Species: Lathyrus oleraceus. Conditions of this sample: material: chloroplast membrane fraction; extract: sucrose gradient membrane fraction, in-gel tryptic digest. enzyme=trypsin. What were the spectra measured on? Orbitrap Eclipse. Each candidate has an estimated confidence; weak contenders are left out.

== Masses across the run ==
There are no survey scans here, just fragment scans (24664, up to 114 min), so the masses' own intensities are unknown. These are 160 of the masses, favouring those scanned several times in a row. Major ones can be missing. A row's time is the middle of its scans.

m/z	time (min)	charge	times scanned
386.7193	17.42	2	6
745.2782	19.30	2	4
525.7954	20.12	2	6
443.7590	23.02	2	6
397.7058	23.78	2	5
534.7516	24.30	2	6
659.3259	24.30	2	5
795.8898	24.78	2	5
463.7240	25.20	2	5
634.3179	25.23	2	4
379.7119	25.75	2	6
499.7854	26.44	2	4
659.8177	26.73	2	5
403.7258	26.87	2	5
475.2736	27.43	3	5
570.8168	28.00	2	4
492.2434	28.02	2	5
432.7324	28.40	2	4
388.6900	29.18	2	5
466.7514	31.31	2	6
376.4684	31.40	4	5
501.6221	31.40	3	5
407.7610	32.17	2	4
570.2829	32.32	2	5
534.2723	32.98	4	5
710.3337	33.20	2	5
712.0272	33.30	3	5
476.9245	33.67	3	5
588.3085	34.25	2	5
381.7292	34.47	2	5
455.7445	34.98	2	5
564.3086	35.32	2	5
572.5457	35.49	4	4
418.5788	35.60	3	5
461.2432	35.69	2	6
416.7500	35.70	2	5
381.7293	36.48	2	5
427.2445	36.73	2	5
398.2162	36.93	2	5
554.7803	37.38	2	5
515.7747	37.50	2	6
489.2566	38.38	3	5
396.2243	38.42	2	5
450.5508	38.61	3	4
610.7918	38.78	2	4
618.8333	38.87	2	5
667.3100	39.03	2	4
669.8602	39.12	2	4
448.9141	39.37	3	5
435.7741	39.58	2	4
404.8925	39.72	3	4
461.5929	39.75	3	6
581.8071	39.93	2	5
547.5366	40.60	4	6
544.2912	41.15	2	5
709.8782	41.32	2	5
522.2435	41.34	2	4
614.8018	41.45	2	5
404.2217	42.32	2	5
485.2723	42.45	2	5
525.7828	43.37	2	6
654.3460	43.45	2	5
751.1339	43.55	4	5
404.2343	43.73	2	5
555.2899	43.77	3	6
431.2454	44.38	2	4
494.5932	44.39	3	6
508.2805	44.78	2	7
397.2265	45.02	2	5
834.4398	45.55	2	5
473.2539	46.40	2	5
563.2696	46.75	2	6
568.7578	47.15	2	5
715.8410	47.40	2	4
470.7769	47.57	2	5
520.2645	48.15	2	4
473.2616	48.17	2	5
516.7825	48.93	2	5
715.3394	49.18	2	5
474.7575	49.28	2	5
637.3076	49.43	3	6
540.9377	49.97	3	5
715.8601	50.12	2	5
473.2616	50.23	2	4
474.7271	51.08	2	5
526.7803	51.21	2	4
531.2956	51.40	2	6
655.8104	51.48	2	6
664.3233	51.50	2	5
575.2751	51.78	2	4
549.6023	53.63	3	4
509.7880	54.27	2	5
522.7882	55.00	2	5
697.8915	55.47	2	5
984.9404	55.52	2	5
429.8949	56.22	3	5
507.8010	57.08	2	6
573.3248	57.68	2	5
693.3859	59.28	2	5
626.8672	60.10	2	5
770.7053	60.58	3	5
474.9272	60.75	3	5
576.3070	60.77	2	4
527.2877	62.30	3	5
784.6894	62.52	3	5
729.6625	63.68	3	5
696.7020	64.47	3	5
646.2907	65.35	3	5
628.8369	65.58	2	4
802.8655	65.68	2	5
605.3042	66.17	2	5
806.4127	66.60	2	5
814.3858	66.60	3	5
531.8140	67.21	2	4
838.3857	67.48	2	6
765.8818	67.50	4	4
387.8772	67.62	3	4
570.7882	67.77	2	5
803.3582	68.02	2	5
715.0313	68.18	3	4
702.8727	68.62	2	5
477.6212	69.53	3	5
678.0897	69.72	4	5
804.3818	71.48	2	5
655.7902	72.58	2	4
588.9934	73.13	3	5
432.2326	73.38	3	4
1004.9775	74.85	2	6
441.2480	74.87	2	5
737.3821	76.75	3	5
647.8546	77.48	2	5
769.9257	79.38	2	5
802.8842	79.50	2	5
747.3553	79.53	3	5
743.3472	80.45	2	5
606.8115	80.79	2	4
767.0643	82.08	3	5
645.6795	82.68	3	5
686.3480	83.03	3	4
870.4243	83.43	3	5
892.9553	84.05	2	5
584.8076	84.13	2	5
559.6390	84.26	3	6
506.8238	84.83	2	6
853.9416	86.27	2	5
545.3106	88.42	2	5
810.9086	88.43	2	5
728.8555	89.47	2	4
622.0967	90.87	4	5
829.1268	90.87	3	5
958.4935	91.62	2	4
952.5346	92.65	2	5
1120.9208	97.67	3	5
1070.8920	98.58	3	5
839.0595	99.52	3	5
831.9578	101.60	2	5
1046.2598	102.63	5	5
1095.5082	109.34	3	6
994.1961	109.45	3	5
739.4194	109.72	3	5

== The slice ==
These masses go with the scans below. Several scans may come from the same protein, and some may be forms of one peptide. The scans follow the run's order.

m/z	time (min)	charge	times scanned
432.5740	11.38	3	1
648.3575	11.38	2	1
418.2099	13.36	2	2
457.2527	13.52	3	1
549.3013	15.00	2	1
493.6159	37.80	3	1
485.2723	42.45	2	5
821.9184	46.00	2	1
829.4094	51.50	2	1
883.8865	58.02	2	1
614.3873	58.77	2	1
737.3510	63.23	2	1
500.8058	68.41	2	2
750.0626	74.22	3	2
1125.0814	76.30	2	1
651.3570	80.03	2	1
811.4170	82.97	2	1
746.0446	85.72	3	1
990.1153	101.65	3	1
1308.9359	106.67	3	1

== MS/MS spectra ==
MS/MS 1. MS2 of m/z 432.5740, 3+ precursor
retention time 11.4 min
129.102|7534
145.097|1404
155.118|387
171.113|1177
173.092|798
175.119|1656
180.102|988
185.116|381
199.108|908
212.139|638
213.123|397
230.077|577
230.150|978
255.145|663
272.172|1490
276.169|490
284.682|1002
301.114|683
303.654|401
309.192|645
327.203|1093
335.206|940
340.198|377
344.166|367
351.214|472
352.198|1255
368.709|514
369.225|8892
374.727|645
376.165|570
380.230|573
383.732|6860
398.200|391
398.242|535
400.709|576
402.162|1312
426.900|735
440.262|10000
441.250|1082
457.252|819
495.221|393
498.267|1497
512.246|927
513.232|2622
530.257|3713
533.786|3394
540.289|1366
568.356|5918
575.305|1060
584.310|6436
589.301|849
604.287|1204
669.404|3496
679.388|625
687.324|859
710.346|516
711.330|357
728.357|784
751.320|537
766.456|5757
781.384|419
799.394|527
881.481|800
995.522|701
Proposed peptides: {"KTANDPTKAPPR": "99%"}
Source protein: Tic21 (Q09S70)
Annotated peaks:
129.102|7534 unassigned
145.097|1404 internal-TA-CO
155.118|387 unassigned
171.113|1177 internal-PT-CO
173.092|798 internal-TA
175.119|1656 y1
180.102|988 unassigned
185.116|381 y3^2
199.108|908 internal-PT
212.139|638 b2-H2O
213.123|397 b2-NH3
230.077|577 internal-ND
230.150|978 b2
255.145|663 y2-NH3
272.172|1490 y2
276.169|490 y5-NH3^2
284.682|1002 y5^2
301.114|683 internal-AND
303.654|401 unassigned
309.192|645 internal-PTK-H2O
327.203|1093 internal-PTK
335.206|940 y6^2
340.198|377 unassigned
344.166|367 unassigned
351.214|472 y3-H2O
352.198|1255 y3-NH3
368.709|514 unassigned
369.225|8892 y3
374.727|645 y7-H2O^2
376.165|570 unassigned
380.230|573 unassigned
383.732|6860 y7^2
398.200|391 b4-NH3
398.242|535 internal-PTKA
400.709|576 unassigned
402.162|1312 internal-TAND
426.900|735 precursor-NH3^3
440.262|10000 y4
441.250|1082 y8^2
457.252|819 unassigned
495.221|393 unassigned
498.267|1497 y9^2
512.246|927 b5-H2O
513.232|2622 b5-NH3
530.257|3713 b5
533.786|3394 y10^2
540.289|1366 unassigned
568.356|5918 y5
575.305|1060 y11-H2O^2
584.310|6436 y11^2
589.301|849 unassigned
604.287|1204 unassigned
669.404|3496 y6
679.388|625 unassigned
687.324|859 unassigned
710.346|516 b7-H2O
711.330|357 b7-NH3
728.357|784 b7
751.320|537 unassigned
766.456|5757 y7
781.384|419 unassigned
799.394|527 unassigned
881.481|800 y8
995.522|701 y9

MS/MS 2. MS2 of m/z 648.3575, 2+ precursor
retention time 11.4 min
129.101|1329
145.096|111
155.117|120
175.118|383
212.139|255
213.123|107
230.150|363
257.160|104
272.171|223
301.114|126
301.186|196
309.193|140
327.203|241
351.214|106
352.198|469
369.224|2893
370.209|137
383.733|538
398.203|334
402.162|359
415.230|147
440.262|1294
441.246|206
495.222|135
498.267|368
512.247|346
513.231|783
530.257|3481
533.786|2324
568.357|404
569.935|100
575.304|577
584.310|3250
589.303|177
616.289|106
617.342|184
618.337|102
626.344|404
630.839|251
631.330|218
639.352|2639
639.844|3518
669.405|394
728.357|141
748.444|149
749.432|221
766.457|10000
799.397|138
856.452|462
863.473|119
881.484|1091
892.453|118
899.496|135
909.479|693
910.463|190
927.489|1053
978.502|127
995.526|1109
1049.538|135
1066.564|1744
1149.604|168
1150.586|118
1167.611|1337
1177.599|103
Same neutral mass as scan 1, in a different charge state and at about the same time. Recurring here: scan 1's y7, y7^2, y8, y8^2, y9, y9^2, y10^2 and y11^2.
Proposed peptides: {"KTANDPTKAPPR": "99%"}
Source protein: Tic21 (Q09S70)
Annotated peaks:
129.101|1329 unassigned
145.096|111 unassigned
155.117|120 unassigned
175.118|383 y1
212.139|255 b2-H2O
213.123|107 b2-NH3
230.150|363 b2
257.160|104 unassigned
272.171|223 y2
301.114|126 internal-AND
301.186|196 b3
309.193|140 internal-PTK-H2O
327.203|241 internal-PTK
351.214|106 y3-H2O
352.198|469 y3-NH3
369.224|2893 y3
370.209|137 unassigned
383.733|538 y7^2
398.203|334 b4-NH3
402.162|359 internal-TAND
415.230|147 b4
440.262|1294 y4
441.246|206 y8^2
495.222|135 unassigned
498.267|368 y9^2
512.247|346 b5-H2O
513.231|783 b5-NH3
530.257|3481 b5
533.786|2324 y10^2
568.357|404 y5
569.935|100 unassigned
575.304|577 y11-H2O^2
584.310|3250 y11^2
589.303|177 unassigned
616.289|106 unassigned
617.342|184 unassigned
618.337|102 unassigned
626.344|404 unassigned
630.839|251 unassigned
631.330|218 unassigned
639.352|2639 precursor-H2O^2
639.844|3518 precursor-NH3^2
669.405|394 y6
728.357|141 b7
748.444|149 y7-H2O
749.432|221 y7-NH3
766.457|10000 y7
799.397|138 unassigned
856.452|462 b8
863.473|119 y8-H2O
881.484|1091 y8
892.453|118 unassigned
899.496|135 a9
909.479|693 b9-H2O
910.463|190 b9-NH3
927.489|1053 b9
978.502|127 y9-NH3
995.526|1109 y9
1049.538|135 y10-NH3
1066.564|1744 y10
1149.604|168 y11-H2O
1150.586|118 y11-NH3
1167.611|1337 y11
1177.599|103 unassigned

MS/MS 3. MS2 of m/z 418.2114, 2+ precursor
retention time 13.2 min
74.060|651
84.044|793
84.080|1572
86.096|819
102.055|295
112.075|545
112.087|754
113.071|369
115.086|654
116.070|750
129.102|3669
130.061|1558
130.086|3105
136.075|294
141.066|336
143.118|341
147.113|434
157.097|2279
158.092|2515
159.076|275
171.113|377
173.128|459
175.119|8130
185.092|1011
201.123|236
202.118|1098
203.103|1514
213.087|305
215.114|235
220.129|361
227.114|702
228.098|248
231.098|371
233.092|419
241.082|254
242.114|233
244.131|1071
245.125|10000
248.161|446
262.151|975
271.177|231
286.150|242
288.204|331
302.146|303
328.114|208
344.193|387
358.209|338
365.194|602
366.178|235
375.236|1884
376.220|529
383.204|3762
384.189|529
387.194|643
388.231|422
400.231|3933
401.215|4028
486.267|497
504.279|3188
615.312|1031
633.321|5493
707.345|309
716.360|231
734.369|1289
Proposed peptides: {"TTEESLR": "99%"}
Source protein: RRM domain-containing protein (KIW84_013438, A0A9D5BK45)
Annotated peaks:
74.060|651 a1
84.044|793 imm. E-H2O
84.080|1572 unassigned
86.096|819 imm. L/I
102.055|295 imm. E
112.075|545 unassigned
112.087|754 imm. R-NH3
113.071|369 unassigned
115.086|654 unassigned
116.070|750 unassigned
129.102|3669 unassigned
130.061|1558 unassigned
130.086|3105 unassigned
136.075|294 unassigned
141.066|336 unassigned
143.118|341 unassigned
147.113|434 unassigned
157.097|2279 unassigned
158.092|2515 y1-NH3
159.076|275 unassigned
171.113|377 unassigned
173.128|459 unassigned
175.119|8130 y1
185.092|1011 b2-H2O
201.123|236 unassigned
202.118|1098 unassigned
203.103|1514 b2
213.087|305 unassigned
215.114|235 unassigned
220.129|361 unassigned
227.114|702 unassigned
228.098|248 unassigned
231.098|371 unassigned
233.092|419 unassigned
241.082|254 unassigned
242.114|233 unassigned
244.131|1071 y4-NH3^2
245.125|10000 unassigned
248.161|446 unassigned
262.151|975 unassigned
271.177|231 y2-NH3
286.150|242 unassigned
288.204|331 y2
302.146|303 unassigned
328.114|208 unassigned
344.193|387 unassigned
358.209|338 y3-NH3
365.194|602 unassigned
366.178|235 unassigned
375.236|1884 y3
376.220|529 unassigned
383.204|3762 unassigned
384.189|529 unassigned
387.194|643 unassigned
388.231|422 unassigned
400.231|3933 unassigned
401.215|4028 unassigned
486.267|497 y4-H2O
504.279|3188 y4
615.312|1031 y5-H2O
633.321|5493 y5
707.345|309 unassigned
716.360|231 y6-H2O
734.369|1289 y6

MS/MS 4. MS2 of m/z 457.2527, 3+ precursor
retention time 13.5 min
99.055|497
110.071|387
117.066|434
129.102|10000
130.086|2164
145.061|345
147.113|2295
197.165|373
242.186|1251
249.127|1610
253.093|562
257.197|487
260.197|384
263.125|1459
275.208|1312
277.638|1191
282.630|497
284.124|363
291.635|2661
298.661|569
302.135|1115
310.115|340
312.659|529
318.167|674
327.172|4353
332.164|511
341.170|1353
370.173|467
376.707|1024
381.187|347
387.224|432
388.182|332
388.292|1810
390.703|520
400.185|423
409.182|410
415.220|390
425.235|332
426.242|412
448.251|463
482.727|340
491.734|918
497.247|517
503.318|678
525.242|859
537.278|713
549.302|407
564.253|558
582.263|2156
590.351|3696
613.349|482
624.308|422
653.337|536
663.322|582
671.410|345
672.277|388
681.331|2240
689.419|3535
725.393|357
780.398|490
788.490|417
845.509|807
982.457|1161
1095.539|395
Proposed peptides: {"GSKDHGVVSDLKK": "99%"}
Source protein: ATP-dependent Clp protease proteolytic subunit (KIW84_042322, A0A9D4XE19)
Annotated peaks:
99.055|497 unassigned
110.071|387 imm. H
117.066|434 a2
129.102|10000 y1-H2O
130.086|2164 y1-NH3
145.061|345 b2
147.113|2295 y1
197.165|373 unassigned
242.186|1251 internal-LK
249.127|1610 unassigned
253.093|562 internal-DH
257.197|487 y2-H2O
260.197|384 unassigned
263.125|1459 b5^2
275.208|1312 y2
277.638|1191 unassigned
282.630|497 b6-H2O^2
284.124|363 internal-VSD-H2O
291.635|2661 b6^2
298.661|569 unassigned
302.135|1115 internal-VSD
310.115|340 internal-DHG
312.659|529 unassigned
318.167|674 unassigned
327.172|4353 unassigned
332.164|511 b7-H2O^2
341.170|1353 b7^2
370.173|467 b4-H2O
376.707|1024 unassigned
381.187|347 internal-KDH
387.224|432 unassigned
388.182|332 b4
388.292|1810 y3
390.703|520 b8^2
400.185|423 unassigned
409.182|410 internal-DHGV
415.220|390 internal-VSDL
425.235|332 unassigned
426.242|412 unassigned
448.251|463 unassigned
482.727|340 b10-H2O^2
491.734|918 b10^2
497.247|517 a5
503.318|678 y4
525.242|859 b5
537.278|713 unassigned
549.302|407 y10^2
564.253|558 b6-H2O
582.263|2156 b6
590.351|3696 y5
613.349|482 y11^2
624.308|422 unassigned
653.337|536 a7
663.322|582 b7-H2O
671.410|345 y6-H2O
672.277|388 unassigned
681.331|2240 b7
689.419|3535 y6
725.393|357 unassigned
780.398|490 b8
788.490|417 y7
845.509|807 y8
982.457|1161 b10
1095.539|395 b11

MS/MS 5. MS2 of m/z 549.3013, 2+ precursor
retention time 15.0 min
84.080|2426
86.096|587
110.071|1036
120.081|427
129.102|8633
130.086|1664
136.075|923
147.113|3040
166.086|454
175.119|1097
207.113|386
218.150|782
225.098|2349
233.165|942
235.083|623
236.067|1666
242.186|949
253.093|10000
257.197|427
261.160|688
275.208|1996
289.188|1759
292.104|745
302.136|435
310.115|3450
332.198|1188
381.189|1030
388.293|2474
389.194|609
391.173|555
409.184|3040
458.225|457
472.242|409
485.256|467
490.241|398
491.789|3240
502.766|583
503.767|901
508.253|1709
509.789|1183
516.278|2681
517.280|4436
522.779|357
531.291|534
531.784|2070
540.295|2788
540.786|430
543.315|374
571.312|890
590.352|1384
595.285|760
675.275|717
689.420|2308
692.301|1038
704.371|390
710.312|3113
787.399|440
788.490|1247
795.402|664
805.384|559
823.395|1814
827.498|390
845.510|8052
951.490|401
Against scan 4, the neutral mass is about 272.15 Da lighter. The peaks in common include that scan's y1, y2, y3, y5, y6, y7 and y8. Shifted by that mass: that scan's b5 to 253.093 (b2 here), b6 to 310.115 (b3 here), b7 to 409.184 (b4 here), b8 to 508.253 (b5 here), b10 to 710.312 (b7 here).
Proposed peptides: {"DHGVVSDLKK": "99%"}
Source protein: ATP-dependent Clp protease proteolytic subunit (KIW84_042322, A0A9D4XE19)
Annotated peaks:
84.080|2426 imm. K-NH3
86.096|587 imm. L/I
110.071|1036 imm. H
120.081|427 unassigned
129.102|8633 y1-H2O
130.086|1664 y1-NH3
136.075|923 unassigned
147.113|3040 y1
166.086|454 unassigned
175.119|1097 unassigned
207.113|386 unassigned
218.150|782 unassigned
225.098|2349 a2
233.165|942 unassigned
235.083|623 b2-H2O
236.067|1666 unassigned
242.186|949 internal-LK
253.093|10000 b2
257.197|427 y2-H2O
261.160|688 unassigned
275.208|1996 y2
289.188|1759 unassigned
292.104|745 b3-H2O
302.136|435 internal-VSD
310.115|3450 b3
332.198|1188 unassigned
381.189|1030 a4
388.293|2474 y3
389.194|609 unassigned
391.173|555 b4-H2O
409.184|3040 b4
458.225|457 unassigned
472.242|409 unassigned
485.256|467 unassigned
490.241|398 b5-H2O
491.789|3240 y9^2
502.766|583 unassigned
503.767|901 unassigned
508.253|1709 b5
509.789|1183 unassigned
516.278|2681 unassigned
517.280|4436 unassigned
522.779|357 unassigned
531.291|534 unassigned
531.784|2070 unassigned
540.295|2788 precursor-H2O^2
540.786|430 precursor-NH3^2
543.315|374 unassigned
571.312|890 unassigned
590.352|1384 y5
595.285|760 b6
675.275|717 unassigned
689.420|2308 y6
692.301|1038 b7-H2O
704.371|390 unassigned
710.312|3113 b7
787.399|440 unassigned
788.490|1247 y7
795.402|664 a8
805.384|559 b8-H2O
823.395|1814 b8
827.498|390 y8-H2O
845.510|8052 y8
951.490|401 b9

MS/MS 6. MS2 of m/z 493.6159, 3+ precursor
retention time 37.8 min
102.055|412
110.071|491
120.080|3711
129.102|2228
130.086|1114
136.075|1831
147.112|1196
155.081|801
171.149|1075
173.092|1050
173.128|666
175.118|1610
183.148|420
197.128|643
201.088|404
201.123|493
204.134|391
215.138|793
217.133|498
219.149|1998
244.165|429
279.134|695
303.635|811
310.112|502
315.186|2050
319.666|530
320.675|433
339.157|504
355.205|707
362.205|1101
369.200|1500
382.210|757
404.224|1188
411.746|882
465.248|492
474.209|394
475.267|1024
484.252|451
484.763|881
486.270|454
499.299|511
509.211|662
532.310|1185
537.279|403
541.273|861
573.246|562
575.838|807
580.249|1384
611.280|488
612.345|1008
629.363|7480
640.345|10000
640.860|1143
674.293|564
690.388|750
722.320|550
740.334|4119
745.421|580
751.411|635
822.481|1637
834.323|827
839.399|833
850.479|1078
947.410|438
Proposed peptides: {"VTREPGPLPGINTK": "99%"}
Source protein: Lactoylglutathione lyase (KIW84_070442, A0A9D4VGR2)
Annotated peaks:
102.055|412 imm. E
110.071|491 unassigned
120.080|3711 unassigned
129.102|2228 y1-H2O
130.086|1114 y1-NH3
136.075|1831 unassigned
147.112|1196 y1
155.081|801 internal-PG
171.149|1075 unassigned
173.092|1050 y3-NH3^2
173.128|666 a2
175.118|1610 unassigned
183.148|420 unassigned
197.128|643 unassigned
201.088|404 unassigned
201.123|493 b2
204.134|391 unassigned
215.138|793 unassigned
217.133|498 unassigned
219.149|1998 unassigned
244.165|429 unassigned
279.134|695 unassigned
303.635|811 unassigned
310.112|502 unassigned
315.186|2050 y6^2
319.666|530 unassigned
320.675|433 b6^2
339.157|504 unassigned
355.205|707 unassigned
362.205|1101 y3
369.200|1500 b7^2
382.210|757 internal-PGIN
404.224|1188 unassigned
411.746|882 y8-NH3^2
465.248|492 unassigned
474.209|394 unassigned
475.267|1024 unassigned
484.252|451 internal-TREP
484.763|881 unassigned
486.270|454 b4
499.299|511 unassigned
509.211|662 unassigned
532.310|1185 y5
537.279|403 unassigned
541.273|861 unassigned
573.246|562 unassigned
575.838|807 unassigned
580.249|1384 unassigned
611.280|488 unassigned
612.345|1008 a6
629.363|7480 y6
640.345|10000 b6
640.860|1143 unassigned
674.293|564 unassigned
690.388|750 y13^2
722.320|550 unassigned
740.334|4119 unassigned
745.421|580 unassigned
751.411|635 unassigned
822.481|1637 y8-NH3
834.323|827 unassigned
839.399|833 unassigned
850.479|1078 b8
947.410|438 unassigned

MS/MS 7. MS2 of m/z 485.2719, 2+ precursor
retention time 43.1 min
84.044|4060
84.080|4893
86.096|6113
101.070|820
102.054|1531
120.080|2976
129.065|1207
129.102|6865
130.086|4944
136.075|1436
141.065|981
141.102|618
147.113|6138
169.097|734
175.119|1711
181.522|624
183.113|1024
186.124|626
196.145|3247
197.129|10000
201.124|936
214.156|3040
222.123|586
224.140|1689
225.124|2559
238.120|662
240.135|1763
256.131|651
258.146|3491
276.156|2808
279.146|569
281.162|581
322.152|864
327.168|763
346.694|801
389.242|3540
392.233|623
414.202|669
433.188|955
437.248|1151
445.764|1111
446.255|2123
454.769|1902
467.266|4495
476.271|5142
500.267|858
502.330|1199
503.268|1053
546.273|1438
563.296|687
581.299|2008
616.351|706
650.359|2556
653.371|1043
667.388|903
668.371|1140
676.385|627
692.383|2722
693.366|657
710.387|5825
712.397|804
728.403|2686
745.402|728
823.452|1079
Proposed peptides: {"QLPLDDLR": "55%", "something else": "45%"}
Source protein: Metal-nicotianamine transporter ysl3 (KIW84_052306, A0A9D4WRR7), if the peptide is right
Annotated peaks:
84.044|4060 imm. Q-NH3
84.080|4893 unassigned
86.096|6113 imm. L/I
101.070|820 a1
102.054|1531 unassigned
120.080|2976 unassigned
129.065|1207 unassigned
129.102|6865 unassigned
130.086|4944 unassigned
136.075|1436 unassigned
141.065|981 unassigned
141.102|618 unassigned
147.113|6138 unassigned
169.097|734 unassigned
175.119|1711 y1
181.522|624 unassigned
183.113|1024 unassigned
186.124|626 unassigned
196.145|3247 unassigned
197.129|10000 unassigned
201.124|936 unassigned
214.156|3040 a2
222.123|586 unassigned
224.140|1689 b2-H2O
225.124|2559 b2-NH3
238.120|662 unassigned
240.135|1763 unassigned
256.131|651 unassigned
258.146|3491 unassigned
276.156|2808 unassigned
279.146|569 unassigned
281.162|581 unassigned
322.152|864 unassigned
327.168|763 unassigned
346.694|801 unassigned
389.242|3540 unassigned
392.233|623 unassigned
414.202|669 unassigned
433.188|955 unassigned
437.248|1151 unassigned
445.764|1111 unassigned
446.255|2123 unassigned
454.769|1902 unassigned
467.266|4495 unassigned
476.271|5142 precursor-H2O^2
500.267|858 unassigned
502.330|1199 unassigned
503.268|1053 unassigned
546.273|1438 unassigned
563.296|687 unassigned
581.299|2008 unassigned
616.351|706 unassigned
650.359|2556 unassigned
653.371|1043 unassigned
667.388|903 unassigned
668.371|1140 unassigned
676.385|627 unassigned
692.383|2722 unassigned
693.366|657 unassigned
710.387|5825 y6-H2O
712.397|804 unassigned
728.403|2686 y6
745.402|728 unassigned
823.452|1079 y7-H2O

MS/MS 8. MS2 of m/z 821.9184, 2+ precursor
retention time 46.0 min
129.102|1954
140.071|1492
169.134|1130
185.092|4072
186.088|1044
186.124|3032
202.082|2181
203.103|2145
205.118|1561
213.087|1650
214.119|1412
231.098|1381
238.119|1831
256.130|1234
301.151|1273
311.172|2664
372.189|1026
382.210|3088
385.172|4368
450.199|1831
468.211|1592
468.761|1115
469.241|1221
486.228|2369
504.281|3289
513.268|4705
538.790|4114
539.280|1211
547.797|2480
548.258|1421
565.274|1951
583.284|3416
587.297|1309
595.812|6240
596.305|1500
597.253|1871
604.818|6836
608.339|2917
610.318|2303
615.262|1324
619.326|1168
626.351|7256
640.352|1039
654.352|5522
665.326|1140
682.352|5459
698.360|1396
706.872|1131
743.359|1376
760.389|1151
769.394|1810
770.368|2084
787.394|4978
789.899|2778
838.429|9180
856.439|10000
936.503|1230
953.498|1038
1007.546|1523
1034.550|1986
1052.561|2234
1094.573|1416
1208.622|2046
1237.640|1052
Proposed peptides: {"ETPSAEKIPVNASNVS": "99%"}
Source protein: 2-isopropylmalate synthase (KIW84_066511, A0A9D5ABN5)
Annotated peaks:
129.102|1954 unassigned
140.071|1492 unassigned
169.134|1130 unassigned
185.092|4072 unassigned
186.088|1044 unassigned
186.124|3032 unassigned
202.082|2181 unassigned
203.103|2145 a2
205.118|1561 y2
213.087|1650 b2-H2O
214.119|1412 unassigned
231.098|1381 b2
238.119|1831 internal-PSA-H2O
256.130|1234 internal-PSA
301.151|1273 y3-H2O
311.172|2664 internal-PVN
372.189|1026 internal-VNAS
382.210|3088 internal-PVNA
385.172|4368 internal-PSAE
450.199|1831 unassigned
468.211|1592 b5-H2O
468.761|1115 unassigned
469.241|1221 internal-PVNAS
486.228|2369 unassigned
504.281|3289 unassigned
513.268|4705 internal-PSAEK
538.790|4114 unassigned
539.280|1211 unassigned
547.797|2480 unassigned
548.258|1421 unassigned
565.274|1951 unassigned
583.284|3416 internal-PVNASN
587.297|1309 unassigned
595.812|6240 unassigned
596.305|1500 unassigned
597.253|1871 b6-H2O
604.818|6836 unassigned
608.339|2917 unassigned
610.318|2303 b12-H2O^2
615.262|1324 b6
619.326|1168 b12^2
626.351|7256 internal-PSAEKI
640.352|1039 unassigned
654.352|5522 unassigned
665.326|1140 unassigned
682.352|5459 unassigned
698.360|1396 y14-NH3^2
706.872|1131 y14^2
743.359|1376 b7
760.389|1151 b15-H2O^2
769.394|1810 b15^2
770.368|2084 y8-NH3
787.394|4978 y8
789.899|2778 unassigned
838.429|9180 b8-H2O
856.439|10000 b8
936.503|1230 unassigned
953.498|1038 b9
1007.546|1523 unassigned
1034.550|1986 b10-H2O
1052.561|2234 b10
1094.573|1416 unassigned
1208.622|2046 unassigned
1237.640|1052 b12

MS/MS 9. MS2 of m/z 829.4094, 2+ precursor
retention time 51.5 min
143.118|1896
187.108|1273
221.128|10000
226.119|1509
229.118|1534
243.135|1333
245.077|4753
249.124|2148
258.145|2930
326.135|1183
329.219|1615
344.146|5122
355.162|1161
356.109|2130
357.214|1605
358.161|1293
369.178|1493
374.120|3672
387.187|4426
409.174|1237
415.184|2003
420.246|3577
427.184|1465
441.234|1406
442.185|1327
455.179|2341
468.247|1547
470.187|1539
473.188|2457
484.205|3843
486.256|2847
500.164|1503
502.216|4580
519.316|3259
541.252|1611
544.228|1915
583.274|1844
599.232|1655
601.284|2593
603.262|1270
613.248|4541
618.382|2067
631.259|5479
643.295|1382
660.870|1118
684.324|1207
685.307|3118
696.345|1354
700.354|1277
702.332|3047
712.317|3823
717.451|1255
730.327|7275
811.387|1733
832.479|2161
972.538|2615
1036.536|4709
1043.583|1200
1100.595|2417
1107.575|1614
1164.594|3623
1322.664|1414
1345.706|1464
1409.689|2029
Proposed peptides: {"TFSGTGAGM(+15.99)DVVVSSVK": "99%"}
Source protein: 2-isopropylmalate synthase (KIW84_066511, A0A9D5ABN5)
Annotated peaks:
143.118|1896 unassigned
187.108|1273 unassigned
221.128|10000 a2
226.119|1509 unassigned
229.118|1534 unassigned
243.135|1333 unassigned
245.077|4753 unassigned
249.124|2148 b2
258.145|2930 unassigned
326.135|1183 unassigned
329.219|1615 unassigned
344.146|5122 unassigned
355.162|1161 unassigned
356.109|2130 unassigned
357.214|1605 unassigned
358.161|1293 unassigned
369.178|1493 unassigned
374.120|3672 unassigned
387.187|4426 unassigned
409.174|1237 unassigned
415.184|2003 unassigned
420.246|3577 y4
427.184|1465 unassigned
441.234|1406 unassigned
442.185|1327 unassigned
455.179|2341 unassigned
468.247|1547 unassigned
470.187|1539 unassigned
473.188|2457 unassigned
484.205|3843 unassigned
486.256|2847 unassigned
500.164|1503 unassigned
502.216|4580 unassigned
519.316|3259 y5
541.252|1611 unassigned
544.228|1915 unassigned
583.274|1844 unassigned
599.232|1655 unassigned
601.284|2593 unassigned
603.262|1270 unassigned
613.248|4541 unassigned
618.382|2067 y6
631.259|5479 unassigned
643.295|1382 unassigned
660.870|1118 unassigned
684.324|1207 unassigned
685.307|3118 unassigned
696.345|1354 y15-H2O^2
700.354|1277 unassigned
702.332|3047 unassigned
712.317|3823 unassigned
717.451|1255 y7
730.327|7275 unassigned
811.387|1733 unassigned
832.479|2161 y8
972.538|2615 y10-CH4SO
1036.536|4709 y10
1043.583|1200 unassigned
1100.595|2417 y12-CH4SO
1107.575|1614 y11
1164.594|3623 y12
1322.664|1414 y14
1345.706|1464 y15-CH4SO
1409.689|2029 y15

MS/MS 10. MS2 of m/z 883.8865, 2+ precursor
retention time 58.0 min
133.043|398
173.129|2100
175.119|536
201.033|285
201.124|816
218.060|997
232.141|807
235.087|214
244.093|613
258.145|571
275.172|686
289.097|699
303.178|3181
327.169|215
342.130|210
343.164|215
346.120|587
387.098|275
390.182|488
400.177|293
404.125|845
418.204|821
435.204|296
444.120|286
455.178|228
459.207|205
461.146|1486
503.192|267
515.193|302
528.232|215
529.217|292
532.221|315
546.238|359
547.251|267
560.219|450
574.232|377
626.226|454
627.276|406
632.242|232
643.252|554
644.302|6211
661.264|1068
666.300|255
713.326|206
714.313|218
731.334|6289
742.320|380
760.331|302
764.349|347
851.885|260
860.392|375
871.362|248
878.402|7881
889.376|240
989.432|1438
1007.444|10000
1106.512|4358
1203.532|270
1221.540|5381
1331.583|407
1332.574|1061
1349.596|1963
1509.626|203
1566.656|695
Proposed peptides: {"SLGC(+57.02)QDVEFSPEDAGR": "99%"}
Source protein: 2-isopropylmalate synthase (KIW84_066511, A0A9D5ABN5)
Annotated peaks:
133.043|398 imm. C(cam)
173.129|2100 a2
175.119|536 y1
201.033|285 unassigned
201.124|816 b2
218.060|997 internal-GC(+57.02)
232.141|807 y2
235.087|214 unassigned
244.093|613 internal-QD
258.145|571 b3
275.172|686 unassigned
289.097|699 internal-C(+57.02)Q
303.178|3181 y3
327.169|215 unassigned
342.130|210 internal-PED
343.164|215 internal-QDV
346.120|587 internal-GC(+57.02)Q
387.098|275 unassigned
390.182|488 unassigned
400.177|293 unassigned
404.125|845 internal-C(+57.02)QD
418.204|821 y4
435.204|296 unassigned
444.120|286 unassigned
455.178|228 unassigned
459.207|205 unassigned
461.146|1486 internal-GC(+57.02)QD
503.192|267 internal-C(+57.02)QDV
515.193|302 unassigned
528.232|215 unassigned
529.217|292 unassigned
532.221|315 unassigned
546.238|359 b5
547.251|267 y5
560.219|450 unassigned
574.232|377 unassigned
626.226|454 unassigned
627.276|406 y6-NH3
632.242|232 unassigned
643.252|554 b6-H2O
644.302|6211 y6
661.264|1068 b6
666.300|255 y12-H2O^2
713.326|206 y7-H2O
714.313|218 y7-NH3
731.334|6289 y7
742.320|380 b7-H2O
760.331|302 b7
764.349|347 unassigned
851.885|260 unassigned
860.392|375 y8-H2O
871.362|248 b8-H2O
878.402|7881 y8
889.376|240 b8
989.432|1438 y9-H2O
1007.444|10000 y9
1106.512|4358 y10
1203.532|270 y11-H2O
1221.540|5381 y11
1331.583|407 unassigned
1332.574|1061 y12-NH3
1349.596|1963 y12
1509.626|203 y13
1566.656|695 y14

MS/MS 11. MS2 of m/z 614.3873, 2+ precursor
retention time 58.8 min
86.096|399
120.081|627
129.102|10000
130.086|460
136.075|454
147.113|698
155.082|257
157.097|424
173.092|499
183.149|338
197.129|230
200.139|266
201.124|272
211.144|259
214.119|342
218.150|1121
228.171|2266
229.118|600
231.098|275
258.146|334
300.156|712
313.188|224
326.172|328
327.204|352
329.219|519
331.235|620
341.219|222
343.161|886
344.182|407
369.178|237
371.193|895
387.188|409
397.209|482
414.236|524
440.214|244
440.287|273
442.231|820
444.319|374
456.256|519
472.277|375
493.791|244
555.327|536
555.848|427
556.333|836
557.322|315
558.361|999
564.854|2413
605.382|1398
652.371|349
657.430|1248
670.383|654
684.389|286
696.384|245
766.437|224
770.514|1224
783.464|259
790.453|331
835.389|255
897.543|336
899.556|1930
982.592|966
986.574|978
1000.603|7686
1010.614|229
Proposed peptides: {"VKTELVNLLAK": "99%"}
Source protein: ATP-dependent Clp protease proteolytic subunit (KIW84_042322, A0A9D4XE19)
Annotated peaks:
86.096|399 imm. L/I
120.081|627 unassigned
129.102|10000 y1-H2O
130.086|460 y1-NH3
136.075|454 unassigned
147.113|698 y1
155.082|257 unassigned
157.097|424 unassigned
173.092|499 unassigned
183.149|338 unassigned
197.129|230 unassigned
200.139|266 y2-H2O
201.124|272 y2-NH3
211.144|259 b2-NH3
214.119|342 internal-VN
218.150|1121 y2
228.171|2266 b2
229.118|600 unassigned
231.098|275 internal-TE
258.146|334 unassigned
300.156|712 unassigned
313.188|224 unassigned
326.172|328 internal-TEL-H2O
327.204|352 internal-LVN
329.219|519 b3
331.235|620 y3
341.219|222 internal-NLL
343.161|886 unassigned
344.182|407 internal-TEL
369.178|237 unassigned
371.193|895 unassigned
387.188|409 unassigned
397.209|482 unassigned
414.236|524 unassigned
440.214|244 unassigned
440.287|273 internal-LVNL
442.231|820 unassigned
444.319|374 y4
456.256|519 unassigned
472.277|375 internal-KTEL
493.791|244 unassigned
555.327|536 unassigned
555.848|427 y10-H2O^2
556.333|836 unassigned
557.322|315 unassigned
558.361|999 y5
564.854|2413 y10^2
605.382|1398 precursor-H2O^2
652.371|349 unassigned
657.430|1248 y6
670.383|654 unassigned
684.389|286 unassigned
696.384|245 unassigned
766.437|224 unassigned
770.514|1224 y7
783.464|259 unassigned
790.453|331 unassigned
835.389|255 unassigned
897.543|336 b8
899.556|1930 y8
982.592|966 y9-H2O
986.574|978 unassigned
1000.603|7686 y9
1010.614|229 unassigned

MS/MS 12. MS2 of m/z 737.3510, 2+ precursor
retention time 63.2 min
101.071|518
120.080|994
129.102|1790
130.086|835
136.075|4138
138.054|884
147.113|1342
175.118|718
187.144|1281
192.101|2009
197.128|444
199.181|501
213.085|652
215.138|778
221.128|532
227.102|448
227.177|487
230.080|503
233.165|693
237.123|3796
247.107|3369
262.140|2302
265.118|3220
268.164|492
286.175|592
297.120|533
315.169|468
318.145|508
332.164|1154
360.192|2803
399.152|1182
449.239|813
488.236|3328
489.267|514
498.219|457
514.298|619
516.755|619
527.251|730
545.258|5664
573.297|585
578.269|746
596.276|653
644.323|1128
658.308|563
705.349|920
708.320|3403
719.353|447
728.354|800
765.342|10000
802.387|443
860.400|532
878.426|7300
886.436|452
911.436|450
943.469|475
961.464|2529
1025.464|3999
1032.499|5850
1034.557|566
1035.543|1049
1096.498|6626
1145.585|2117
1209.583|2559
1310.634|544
Proposed peptides: {"YTIAM(+15.99)LGYGPEDK": "99%"}
Source protein: Lactoylglutathione lyase (KIW84_070442, A0A9D4VGR2)
Annotated peaks:
101.071|518 unassigned
120.080|994 unassigned
129.102|1790 y1-H2O
130.086|835 y1-NH3
136.075|4138 imm. Y
138.054|884 unassigned
147.113|1342 y1
175.118|718 unassigned
187.144|1281 internal-TI-CO
192.101|2009 unassigned
197.128|444 internal-TI-H2O
199.181|501 unassigned
213.085|652 unassigned
215.138|778 internal-TI
221.128|532 unassigned
227.102|448 internal-PE
227.177|487 unassigned
230.080|503 unassigned
233.165|693 unassigned
237.123|3796 a2
247.107|3369 b2-H2O
262.140|2302 y2
265.118|3220 b2
268.164|492 internal-TIA-H2O
286.175|592 internal-TIA
297.120|533 unassigned
315.169|468 unassigned
318.145|508 internal-YGP
332.164|1154 internal-IAM(+15.99)
360.192|2803 b3-H2O
399.152|1182 internal-GPED
449.239|813 b4
488.236|3328 y4
489.267|514 unassigned
498.219|457 unassigned
514.298|619 unassigned
516.755|619 unassigned
527.251|730 y5-H2O
545.258|5664 y5
573.297|585 unassigned
578.269|746 b5-H2O
596.276|653 b5
644.323|1128 unassigned
658.308|563 unassigned
705.349|920 precursor-CH4SO^2
708.320|3403 y6
719.353|447 unassigned
728.354|800 unassigned
765.342|10000 y7
802.387|443 unassigned
860.400|532 unassigned
878.426|7300 y8
886.436|452 unassigned
911.436|450 b8-H2O
943.469|475 unassigned
961.464|2529 y9-CH4SO
1025.464|3999 y9
1032.499|5850 y10-CH4SO
1034.557|566 unassigned
1035.543|1049 unassigned
1096.498|6626 y10
1145.585|2117 y11-CH4SO
1209.583|2559 y11
1310.634|544 y12

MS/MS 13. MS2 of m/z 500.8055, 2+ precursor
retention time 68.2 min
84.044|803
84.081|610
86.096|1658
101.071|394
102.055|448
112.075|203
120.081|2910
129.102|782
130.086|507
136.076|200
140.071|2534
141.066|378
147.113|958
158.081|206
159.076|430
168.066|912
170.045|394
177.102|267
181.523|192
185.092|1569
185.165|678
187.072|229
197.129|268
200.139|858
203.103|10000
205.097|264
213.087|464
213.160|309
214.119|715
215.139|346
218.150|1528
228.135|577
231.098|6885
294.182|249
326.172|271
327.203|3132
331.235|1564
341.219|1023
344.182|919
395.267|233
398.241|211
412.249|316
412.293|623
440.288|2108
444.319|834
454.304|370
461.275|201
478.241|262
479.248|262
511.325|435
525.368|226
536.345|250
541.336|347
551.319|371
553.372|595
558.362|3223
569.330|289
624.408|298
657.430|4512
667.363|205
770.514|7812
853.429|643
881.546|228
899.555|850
Relative to scan 11, the neutral mass is about 227.16 Da lighter. Shared peaks include scan 11's y1, y2, y3, y4, y5, y6, y7 and y8.
Proposed peptides: {"TELVNLLAK": "99%"}
Source protein: ATP-dependent Clp protease proteolytic subunit (KIW84_042322, A0A9D4XE19)
Annotated peaks:
84.044|803 imm. E-H2O
84.081|610 imm. K-NH3
86.096|1658 imm. L/I
101.071|394 unassigned
102.055|448 imm. E
112.075|203 unassigned
120.081|2910 unassigned
129.102|782 y1-H2O
130.086|507 y1-NH3
136.076|200 unassigned
140.071|2534 unassigned
141.066|378 unassigned
147.113|958 y1
158.081|206 unassigned
159.076|430 unassigned
168.066|912 unassigned
170.045|394 unassigned
177.102|267 unassigned
181.523|192 unassigned
185.092|1569 unassigned
185.165|678 internal-LV-CO
187.072|229 unassigned
197.129|268 unassigned
200.139|858 y2-H2O
203.103|10000 a2
205.097|264 unassigned
213.087|464 b2-H2O
213.160|309 internal-LV
214.119|715 internal-VN
215.139|346 unassigned
218.150|1528 y2
228.135|577 internal-NL
231.098|6885 b2
294.182|249 unassigned
326.172|271 b3-H2O
327.203|3132 internal-LVN
331.235|1564 y3
341.219|1023 internal-NLL
344.182|919 b3
395.267|233 unassigned
398.241|211 unassigned
412.249|316 unassigned
412.293|623 unassigned
440.288|2108 internal-LVNL
444.319|834 y4
454.304|370 unassigned
461.275|201 unassigned
478.241|262 unassigned
479.248|262 unassigned
511.325|435 unassigned
525.368|226 unassigned
536.345|250 unassigned
541.336|347 y5-NH3
551.319|371 unassigned
553.372|595 unassigned
558.362|3223 y5
569.330|289 unassigned
624.408|298 unassigned
657.430|4512 y6
667.363|205 unassigned
770.514|7812 y7
853.429|643 unassigned
881.546|228 y8-H2O
899.555|850 y8

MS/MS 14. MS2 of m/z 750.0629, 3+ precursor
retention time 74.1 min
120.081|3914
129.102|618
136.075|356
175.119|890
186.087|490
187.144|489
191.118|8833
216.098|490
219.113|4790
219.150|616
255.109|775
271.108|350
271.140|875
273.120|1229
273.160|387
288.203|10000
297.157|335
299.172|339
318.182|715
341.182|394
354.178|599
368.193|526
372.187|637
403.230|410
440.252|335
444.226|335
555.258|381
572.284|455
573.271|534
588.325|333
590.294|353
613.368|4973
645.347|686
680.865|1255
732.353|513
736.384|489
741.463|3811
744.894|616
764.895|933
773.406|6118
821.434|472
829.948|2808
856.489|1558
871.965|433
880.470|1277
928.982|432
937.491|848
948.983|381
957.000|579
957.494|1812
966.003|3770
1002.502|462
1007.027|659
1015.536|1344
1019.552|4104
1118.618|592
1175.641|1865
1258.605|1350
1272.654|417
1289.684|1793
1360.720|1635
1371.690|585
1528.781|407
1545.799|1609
Proposed peptides: {"AFVGNTIGQANGVYDKPLDLR": "99%"}
Source protein: Thylakoid lumenal 17.4 kDa protein (KIW84_052352, A0A9D4WPU8)
Annotated peaks:
120.081|3914 imm. F
129.102|618 unassigned
136.075|356 imm. Y
175.119|890 y1
186.087|490 internal-GQ
187.144|489 unassigned
191.118|8833 a2
216.098|490 internal-NT
219.113|4790 b2
219.150|616 unassigned
255.109|775 internal-GNT-H2O
271.108|350 unassigned
271.140|875 internal-VGN
273.120|1229 internal-GNT
273.160|387 unassigned
288.203|10000 y2
297.157|335 unassigned
299.172|339 internal-IGQ
318.182|715 b3
341.182|394 internal-DKP
354.178|599 unassigned
368.193|526 unassigned
372.187|637 internal-VGNT
403.230|410 y3
440.252|335 unassigned
444.226|335 unassigned
555.258|381 unassigned
572.284|455 b6-H2O
573.271|534 b6-NH3
588.325|333 y10^2
590.294|353 b6
613.368|4973 y5
645.347|686 y11^2
680.865|1255 y12^2
732.353|513 unassigned
736.384|489 y13-NH3^2
741.463|3811 y6
744.894|616 y13^2
764.895|933 y14-NH3^2
773.406|6118 y14^2
821.434|472 y15-NH3^2
829.948|2808 y15^2
856.489|1558 y7
871.965|433 y16-NH3^2
880.470|1277 y16^2
928.982|432 y17-NH3^2
937.491|848 y17^2
948.983|381 unassigned
957.000|579 y18-H2O^2
957.494|1812 y18-NH3^2
966.003|3770 y18^2
1002.502|462 unassigned
1007.027|659 y19-NH3^2
1015.536|1344 y19^2
1019.552|4104 y8
1118.618|592 y9
1175.641|1865 y10
1258.605|1350 unassigned
1272.654|417 y11-NH3
1289.684|1793 y11
1360.720|1635 y12
1371.690|585 unassigned
1528.781|407 y14-NH3
1545.799|1609 y14

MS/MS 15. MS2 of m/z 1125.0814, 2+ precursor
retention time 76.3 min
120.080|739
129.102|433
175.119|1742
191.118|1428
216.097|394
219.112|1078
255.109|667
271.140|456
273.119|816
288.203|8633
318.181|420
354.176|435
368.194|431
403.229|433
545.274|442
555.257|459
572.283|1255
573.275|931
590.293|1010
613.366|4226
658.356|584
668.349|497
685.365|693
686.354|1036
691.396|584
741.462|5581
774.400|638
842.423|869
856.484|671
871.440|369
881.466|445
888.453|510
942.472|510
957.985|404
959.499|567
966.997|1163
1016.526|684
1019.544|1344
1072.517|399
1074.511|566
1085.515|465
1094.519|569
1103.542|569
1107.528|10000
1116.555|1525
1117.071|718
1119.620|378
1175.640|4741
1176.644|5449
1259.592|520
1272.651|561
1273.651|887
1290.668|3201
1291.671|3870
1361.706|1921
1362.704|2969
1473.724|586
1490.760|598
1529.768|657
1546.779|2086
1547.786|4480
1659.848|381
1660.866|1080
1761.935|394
Compared with scan 14, this peptide measures about 0.98 Da heavier. Recurring here: that scan's y1, y2, y3, y5, y6, y7, y8 and y10. Shifted by that mass: that scan's y11 to 1290.668, y12 to 1361.706, y14 to 1546.779.
Proposed peptides: {"AFVGNTIGQAN(+0.98)GVYDKPLDLR": "99%"}
Source protein: Thylakoid lumenal 17.4 kDa protein (KIW84_052352, A0A9D4WPU8)
Annotated peaks:
120.080|739 imm. F
129.102|433 unassigned
175.119|1742 y1
191.118|1428 a2
216.097|394 internal-NT
219.112|1078 b2
255.109|667 internal-GNT-H2O
271.140|456 internal-VGN
273.119|816 internal-GNT
288.203|8633 y2
318.181|420 b3
354.176|435 unassigned
368.194|431 unassigned
403.229|433 y3
545.274|442 unassigned
555.257|459 unassigned
572.283|1255 b6-H2O
573.275|931 unassigned
590.293|1010 b6
613.366|4226 y5
658.356|584 unassigned
668.349|497 unassigned
685.365|693 b7-H2O
686.354|1036 b7-NH3
691.396|584 unassigned
741.462|5581 y6
774.400|638 unassigned
842.423|869 unassigned
856.484|671 y7
871.440|369 b9-NH3
881.466|445 unassigned
888.453|510 b9
942.472|510 b10-NH3
957.985|404 y18-NH3^2
959.499|567 b10
966.997|1163 unassigned
1016.526|684 unassigned
1019.544|1344 y8
1072.517|399 unassigned
1074.511|566 b11
1085.515|465 unassigned
1094.519|569 unassigned
1103.542|569 unassigned
1107.528|10000 unassigned
1116.555|1525 precursor-NH3^2
1117.071|718 unassigned
1119.620|378 unassigned
1175.640|4741 y10
1176.644|5449 y10 13C
1259.592|520 unassigned
1272.651|561 y11-H2O
1273.651|887 y11-NH3
1290.668|3201 y11
1291.671|3870 y11 13C
1361.706|1921 y12
1362.704|2969 y12 13C
1473.724|586 unassigned
1490.760|598 unassigned
1529.768|657 y14-NH3
1546.779|2086 y14
1547.786|4480 unassigned
1659.848|381 y15
1660.866|1080 unassigned
1761.935|394 unassigned

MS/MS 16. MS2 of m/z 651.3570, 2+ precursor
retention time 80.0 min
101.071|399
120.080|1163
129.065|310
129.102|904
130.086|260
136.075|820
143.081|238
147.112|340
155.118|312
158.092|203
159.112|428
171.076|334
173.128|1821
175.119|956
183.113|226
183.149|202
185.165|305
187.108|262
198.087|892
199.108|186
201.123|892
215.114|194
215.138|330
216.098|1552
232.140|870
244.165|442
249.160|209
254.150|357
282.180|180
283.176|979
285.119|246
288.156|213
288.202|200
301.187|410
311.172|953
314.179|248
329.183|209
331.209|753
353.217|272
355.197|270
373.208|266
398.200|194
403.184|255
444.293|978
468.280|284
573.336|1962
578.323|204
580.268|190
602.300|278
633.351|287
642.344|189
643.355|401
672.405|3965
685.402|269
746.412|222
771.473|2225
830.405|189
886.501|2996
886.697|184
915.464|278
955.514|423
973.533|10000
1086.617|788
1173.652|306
Proposed peptides: {"GASISDVVEIVGR": "99%"}
Source protein: mTERF protein (KIW84_014277, A0A9D5BMJ9)
Annotated peaks:
101.071|399 a2
120.080|1163 unassigned
129.065|310 b2
129.102|904 unassigned
130.086|260 unassigned
136.075|820 unassigned
143.081|238 unassigned
147.112|340 unassigned
155.118|312 unassigned
158.092|203 y1-NH3
159.112|428 unassigned
171.076|334 unassigned
173.128|1821 internal-SI-CO
175.119|956 y1
183.113|226 internal-SI-H2O
183.149|202 unassigned
185.165|305 unassigned
187.108|262 unassigned
198.087|892 b3-H2O
199.108|186 unassigned
201.123|892 internal-SI
215.114|194 y2-NH3
215.138|330 unassigned
216.098|1552 b3
232.140|870 y2
244.165|442 unassigned
249.160|209 unassigned
254.150|357 unassigned
282.180|180 unassigned
283.176|979 unassigned
285.119|246 unassigned
288.156|213 internal-SIS
288.202|200 unassigned
301.187|410 a4
311.172|953 b4-H2O
314.179|248 y3-NH3
329.183|209 b4
331.209|753 y3
353.217|272 unassigned
355.197|270 unassigned
373.208|266 unassigned
398.200|194 b5-H2O
403.184|255 internal-SISD
444.293|978 y4
468.280|284 unassigned
573.336|1962 y5
578.323|204 y11-H2O^2
580.268|190 unassigned
602.300|278 unassigned
633.351|287 unassigned
642.344|189 unassigned
643.355|401 unassigned
672.405|3965 y6
685.402|269 unassigned
746.412|222 unassigned
771.473|2225 y7
830.405|189 unassigned
886.501|2996 y8
886.697|184 unassigned
915.464|278 unassigned
955.514|423 y9-H2O
973.533|10000 y9
1086.617|788 y10
1173.652|306 y11

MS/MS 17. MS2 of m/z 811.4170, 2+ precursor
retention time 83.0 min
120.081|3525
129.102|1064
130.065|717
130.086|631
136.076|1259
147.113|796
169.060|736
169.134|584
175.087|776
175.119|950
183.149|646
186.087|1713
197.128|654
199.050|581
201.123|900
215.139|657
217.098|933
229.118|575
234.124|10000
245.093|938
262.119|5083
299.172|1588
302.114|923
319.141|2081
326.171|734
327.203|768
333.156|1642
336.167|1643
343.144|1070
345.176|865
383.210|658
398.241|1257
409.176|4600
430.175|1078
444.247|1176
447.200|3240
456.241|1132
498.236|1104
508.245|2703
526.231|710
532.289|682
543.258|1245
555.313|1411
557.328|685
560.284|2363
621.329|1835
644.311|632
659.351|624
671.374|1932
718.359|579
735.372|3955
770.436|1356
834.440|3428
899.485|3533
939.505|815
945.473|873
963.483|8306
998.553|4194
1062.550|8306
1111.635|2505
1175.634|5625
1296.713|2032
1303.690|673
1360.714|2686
Proposed peptides: {"NFGQLVEVNLVM(+15.99)DK": "99%"}
Source protein: RRM domain-containing protein (KIW84_013438, A0A9D5BK45)
Annotated peaks:
120.081|3525 imm. F
129.102|1064 y1-H2O
130.065|717 unassigned
130.086|631 y1-NH3
136.076|1259 unassigned
147.113|796 y1
169.060|736 unassigned
169.134|584 unassigned
175.087|776 unassigned
175.119|950 unassigned
183.149|646 unassigned
186.087|1713 internal-GQ
197.128|654 unassigned
199.050|581 unassigned
201.123|900 internal-VE-CO
215.139|657 unassigned
217.098|933 unassigned
229.118|575 internal-VE
234.124|10000 a2
245.093|938 b2-NH3
262.119|5083 b2
299.172|1588 internal-GQL
302.114|923 b3-NH3
319.141|2081 b3
326.171|734 unassigned
327.203|768 internal-VNL
333.156|1642 internal-FGQ
336.167|1643 unassigned
343.144|1070 unassigned
345.176|865 y3-CH4SO
383.210|658 unassigned
398.241|1257 internal-GQLV
409.176|4600 y3
430.175|1078 b4-NH3
444.247|1176 y4-CH4SO
447.200|3240 b4
456.241|1132 unassigned
498.236|1104 unassigned
508.245|2703 y4
526.231|710 unassigned
532.289|682 a5
543.258|1245 b5-NH3
555.313|1411 unassigned
557.328|685 y5-CH4SO
560.284|2363 b5
621.329|1835 y5
644.311|632 unassigned
659.351|624 b6
671.374|1932 y6-CH4SO
718.359|579 unassigned
735.372|3955 y6
770.436|1356 unassigned
834.440|3428 y7
899.485|3533 y8-CH4SO
939.505|815 unassigned
945.473|873 y8-H2O
963.483|8306 y8
998.553|4194 y9-CH4SO
1062.550|8306 y9
1111.635|2505 y10-CH4SO
1175.634|5625 y10
1296.713|2032 y12-CH4SO
1303.690|673 y11
1360.714|2686 unassigned

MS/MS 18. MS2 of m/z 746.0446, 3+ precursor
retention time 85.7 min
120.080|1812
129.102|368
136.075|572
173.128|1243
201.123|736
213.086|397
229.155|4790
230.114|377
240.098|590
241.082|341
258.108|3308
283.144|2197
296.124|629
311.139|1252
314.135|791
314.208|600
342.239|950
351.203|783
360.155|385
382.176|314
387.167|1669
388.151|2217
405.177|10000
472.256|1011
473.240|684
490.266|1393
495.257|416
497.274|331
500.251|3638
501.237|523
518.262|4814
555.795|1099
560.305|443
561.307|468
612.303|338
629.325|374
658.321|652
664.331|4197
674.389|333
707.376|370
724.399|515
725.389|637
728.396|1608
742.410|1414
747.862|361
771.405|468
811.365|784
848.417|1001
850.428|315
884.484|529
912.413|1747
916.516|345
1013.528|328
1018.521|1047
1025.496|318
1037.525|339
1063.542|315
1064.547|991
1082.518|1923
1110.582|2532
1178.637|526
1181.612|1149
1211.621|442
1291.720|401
Proposed peptides: {"AGATTLNIPDTVGITM(+15.99)PSEFGK": "90%"}
Source protein: 2-isopropylmalate synthase (KIW84_066511, A0A9D5ABN5)
Annotated peaks:
120.080|1812 imm. F
129.102|368 y1-H2O
136.075|572 unassigned
173.128|1243 unassigned
201.123|736 unassigned
213.086|397 unassigned
229.155|4790 unassigned
230.114|377 internal-GAT
240.098|590 unassigned
241.082|341 unassigned
258.108|3308 unassigned
283.144|2197 b4-H2O
296.124|629 internal-PDT-H2O
311.139|1252 unassigned
314.135|791 internal-PDT
314.208|600 unassigned
342.239|950 unassigned
351.203|783 y3
360.155|385 unassigned
382.176|314 unassigned
387.167|1669 unassigned
388.151|2217 unassigned
405.177|10000 unassigned
472.256|1011 unassigned
473.240|684 unassigned
490.266|1393 unassigned
495.257|416 unassigned
497.274|331 b6-H2O
500.251|3638 unassigned
501.237|523 unassigned
518.262|4814 unassigned
555.795|1099 unassigned
560.305|443 unassigned
561.307|468 unassigned
612.303|338 b7-NH3
629.325|374 b7
658.321|652 unassigned
664.331|4197 y6
674.389|333 unassigned
707.376|370 unassigned
724.399|515 b8-H2O
725.389|637 b8-NH3
728.396|1608 unassigned
742.410|1414 b8
747.862|361 y14^2
771.405|468 unassigned
811.365|784 y7
848.417|1001 y8-CH4SO
850.428|315 unassigned
884.484|529 unassigned
912.413|1747 y8
916.516|345 unassigned
1013.528|328 unassigned
1018.521|1047 y10-CH4SO
1025.496|318 y9
1037.525|339 b11-H2O
1063.542|315 unassigned
1064.547|991 unassigned
1082.518|1923 y10
1110.582|2532 unassigned
1178.637|526 unassigned
1181.612|1149 unassigned
1211.621|442 b13
1291.720|401 unassigned

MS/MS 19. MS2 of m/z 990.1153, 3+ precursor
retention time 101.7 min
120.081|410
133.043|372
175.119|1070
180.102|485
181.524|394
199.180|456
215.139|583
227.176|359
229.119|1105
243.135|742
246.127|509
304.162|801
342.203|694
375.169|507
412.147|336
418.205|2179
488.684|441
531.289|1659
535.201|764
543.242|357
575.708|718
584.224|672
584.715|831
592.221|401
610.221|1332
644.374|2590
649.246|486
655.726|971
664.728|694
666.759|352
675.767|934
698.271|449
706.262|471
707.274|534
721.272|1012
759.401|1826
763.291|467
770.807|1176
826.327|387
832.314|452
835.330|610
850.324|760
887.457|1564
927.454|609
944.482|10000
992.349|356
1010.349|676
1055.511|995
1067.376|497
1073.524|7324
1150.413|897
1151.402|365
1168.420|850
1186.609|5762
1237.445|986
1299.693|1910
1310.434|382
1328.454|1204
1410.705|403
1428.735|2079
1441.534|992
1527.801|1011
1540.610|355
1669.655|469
Proposed peptides: {"LM(+15.99)NC(+57.02)GGGGSC(+57.02)GTC(+57.02)IVEIIEGQDLLNER": "99%"}
Source protein: 2Fe-2S ferredoxin-type domain-containing protein (KIW84_060832, A0A9D5A1H0)
Annotated peaks:
120.081|410 unassigned
133.043|372 imm. C(cam)
175.119|1070 y1
180.102|485 unassigned
181.524|394 unassigned
199.180|456 internal-II-CO
215.139|583 internal-EI-CO
227.176|359 internal-II
229.119|1105 internal-VE
243.135|742 internal-EI
246.127|509 unassigned
304.162|801 y2
342.203|694 internal-IVE
375.169|507 b3
412.147|336 unassigned
418.205|2179 y3
488.684|441 unassigned
531.289|1659 y4
535.201|764 b4
543.242|357 unassigned
575.708|718 unassigned
584.224|672 unassigned
584.715|831 unassigned
592.221|401 b5
610.221|1332 unassigned
644.374|2590 y5
649.246|486 b6
655.726|971 unassigned
664.728|694 unassigned
666.759|352 unassigned
675.767|934 unassigned
698.271|449 unassigned
706.262|471 b7
707.274|534 unassigned
721.272|1012 unassigned
759.401|1826 y6
763.291|467 b8
770.807|1176 unassigned
826.327|387 unassigned
832.314|452 b9-H2O
835.330|610 unassigned
850.324|760 b9
887.457|1564 y7
927.454|609 y8-NH3
944.482|10000 y8
992.349|356 b10-H2O
1010.349|676 b10
1055.511|995 y9-H2O
1067.376|497 b11
1073.524|7324 y9
1150.413|897 b12-H2O
1151.402|365 b12-NH3
1168.420|850 b12
1186.609|5762 y10
1237.445|986 unassigned
1299.693|1910 y11
1310.434|382 b13-H2O
1328.454|1204 b13
1410.705|403 unassigned
1428.735|2079 y12
1441.534|992 b14
1527.801|1011 y13
1540.610|355 b15
1669.655|469 b16

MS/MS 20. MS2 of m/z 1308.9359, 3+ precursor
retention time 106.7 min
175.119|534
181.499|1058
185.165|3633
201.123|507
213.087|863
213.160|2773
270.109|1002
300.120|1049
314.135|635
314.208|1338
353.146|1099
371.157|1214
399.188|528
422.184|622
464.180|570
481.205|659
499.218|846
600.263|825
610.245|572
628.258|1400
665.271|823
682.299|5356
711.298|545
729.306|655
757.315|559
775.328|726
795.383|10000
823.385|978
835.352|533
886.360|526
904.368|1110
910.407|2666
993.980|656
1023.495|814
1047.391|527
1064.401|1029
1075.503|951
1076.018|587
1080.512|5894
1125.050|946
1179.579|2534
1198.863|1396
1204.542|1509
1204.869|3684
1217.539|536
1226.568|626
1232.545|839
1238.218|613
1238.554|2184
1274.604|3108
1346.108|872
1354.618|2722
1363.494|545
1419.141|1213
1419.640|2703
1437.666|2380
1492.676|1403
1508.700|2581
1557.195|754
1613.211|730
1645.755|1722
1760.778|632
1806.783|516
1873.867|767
Proposed peptides: {"LVTPDGTQEFEC(+57.02)PSDVYILDHAEEVGIDLPYSC(+57.02)R": "99%"}
Source protein: Ferredoxin-1, chloroplastic (PETF, P09911)
Annotated peaks:
175.119|534 y1
181.499|1058 unassigned
185.165|3633 a2
201.123|507 internal-VT
213.087|863 internal-PD
213.160|2773 b2
270.109|1002 internal-PDG
300.120|1049 internal-PSD
314.135|635 internal-TPD
314.208|1338 b3
353.146|1099 unassigned
371.157|1214 internal-TPDG
399.188|528 internal-PSDV
422.184|622 y3
464.180|570 unassigned
481.205|659 unassigned
499.218|846 unassigned
600.263|825 unassigned
610.245|572 unassigned
628.258|1400 internal-PDGTQE
665.271|823 y5-NH3
682.299|5356 y5
711.298|545 unassigned
729.306|655 unassigned
757.315|559 unassigned
775.328|726 unassigned
795.383|10000 y6
823.385|978 y14^2
835.352|533 unassigned
886.360|526 unassigned
904.368|1110 unassigned
910.407|2666 y7
993.980|656 y17^2
1023.495|814 y8
1047.391|527 unassigned
1064.401|1029 unassigned
1075.503|951 y18^2
1076.018|587 unassigned
1080.512|5894 y9
1125.050|946 y19^2
1179.579|2534 y10
1198.863|1396 unassigned
1204.542|1509 y31^3
1204.869|3684 y31^3 13C
1217.539|536 unassigned
1226.568|626 unassigned
1232.545|839 unassigned
1238.218|613 y32^3
1238.554|2184 y32^3 13C
1274.604|3108 y22^2
1346.108|872 y23-NH3^2
1354.618|2722 y23^2
1363.494|545 unassigned
1419.141|1213 y24^2
1419.640|2703 y12-H2O
1437.666|2380 y12
1492.676|1403 y25^2
1508.700|2581 y13
1557.195|754 y26^2
1613.211|730 unassigned
1645.755|1722 y14
1760.778|632 y15
1806.783|516 unassigned
1873.867|767 y16

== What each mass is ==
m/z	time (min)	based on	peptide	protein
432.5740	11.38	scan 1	KTANDPTKAPPR	Tic21 (Q09S70)
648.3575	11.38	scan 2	KTANDPTKAPPR	Tic21 (Q09S70)
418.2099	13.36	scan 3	TTEESLR	RRM domain-containing protein (A0A9D5BK45)
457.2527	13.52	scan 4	GSKDHGVVSDLKK	ATP-dependent Clp protease proteolytic subunit (A0A9D4XE19)
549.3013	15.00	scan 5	DHGVVSDLKK	ATP-dependent Clp protease proteolytic subunit (A0A9D4XE19)
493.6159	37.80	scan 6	VTREPGPLPGINTK	Lactoylglutathione lyase (A0A9D4VGR2)
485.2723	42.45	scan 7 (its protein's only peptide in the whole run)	QLPLDDLR (uncertain)	Metal-nicotianamine transporter ysl3 (A0A9D4WRR7), if the peptide is right (rests on one peptide)
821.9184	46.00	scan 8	ETPSAEKIPVNASNVS	2-isopropylmalate synthase (A0A9D5ABN5)
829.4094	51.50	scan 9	TFSGTGAGM(+15.99)DVVVSSVK	2-isopropylmalate synthase (A0A9D5ABN5)
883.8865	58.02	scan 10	SLGC(+57.02)QDVEFSPEDAGR	2-isopropylmalate synthase (A0A9D5ABN5)
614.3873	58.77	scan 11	VKTELVNLLAK	ATP-dependent Clp protease proteolytic subunit (A0A9D4XE19)
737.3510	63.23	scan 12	YTIAM(+15.99)LGYGPEDK	Lactoylglutathione lyase (A0A9D4VGR2)
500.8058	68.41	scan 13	TELVNLLAK	ATP-dependent Clp protease proteolytic subunit (A0A9D4XE19)
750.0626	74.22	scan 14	AFVGNTIGQANGVYDKPLDLR	Thylakoid lumenal 17.4 kDa protein (A0A9D4WPU8)
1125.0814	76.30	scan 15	AFVGNTIGQAN(+0.98)GVYDKPLDLR	Thylakoid lumenal 17.4 kDa protein (A0A9D4WPU8)
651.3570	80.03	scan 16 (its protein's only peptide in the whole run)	GASISDVVEIVGR	mTERF protein (A0A9D5BMJ9) (rests on one peptide)
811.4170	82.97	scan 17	NFGQLVEVNLVM(+15.99)DK	RRM domain-containing protein (A0A9D5BK45)
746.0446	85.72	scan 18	AGATTLNIPDTVGITM(+15.99)PSEFGK	2-isopropylmalate synthase (A0A9D5ABN5)
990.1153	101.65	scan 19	LM(+15.99)NC(+57.02)GGGGSC(+57.02)GTC(+57.02)IVEIIEGQDLLNER	2Fe-2S ferredoxin-type domain-containing protein (A0A9D5A1H0)
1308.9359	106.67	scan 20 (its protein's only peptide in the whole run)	LVTPDGTQEFEC(+57.02)PSDVYILDHAEEVGIDLPYSC(+57.02)R	PETF (rests on one peptide)

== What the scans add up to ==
- Scans 3 and 17: 2 peptides of RRM domain-containing protein (KIW84_013438, A0A9D5BK45). These scans cover residues 114-120 and 125-138 of its 194 residues.
- Scans 4, 5, 11 and 13: 4 peptides of ATP-dependent Clp protease proteolytic subunit (KIW84_042322, A0A9D4XE19). These scans cover residues 238-248 and 287-299 of its 303 residues.
- Scans 6 and 12: 2 peptides of Lactoylglutathione lyase (KIW84_070442, A0A9D4VGR2). These scans cover residues 245-257 and 302-315 of its 340 residues.
- Scans 8, 9, 10 and 18: 4 peptides of 2-isopropylmalate synthase (KIW84_066511, A0A9D5ABN5). These scans cover residues 213-228, 244-265, 575-591 and 605-620 of its 620 residues.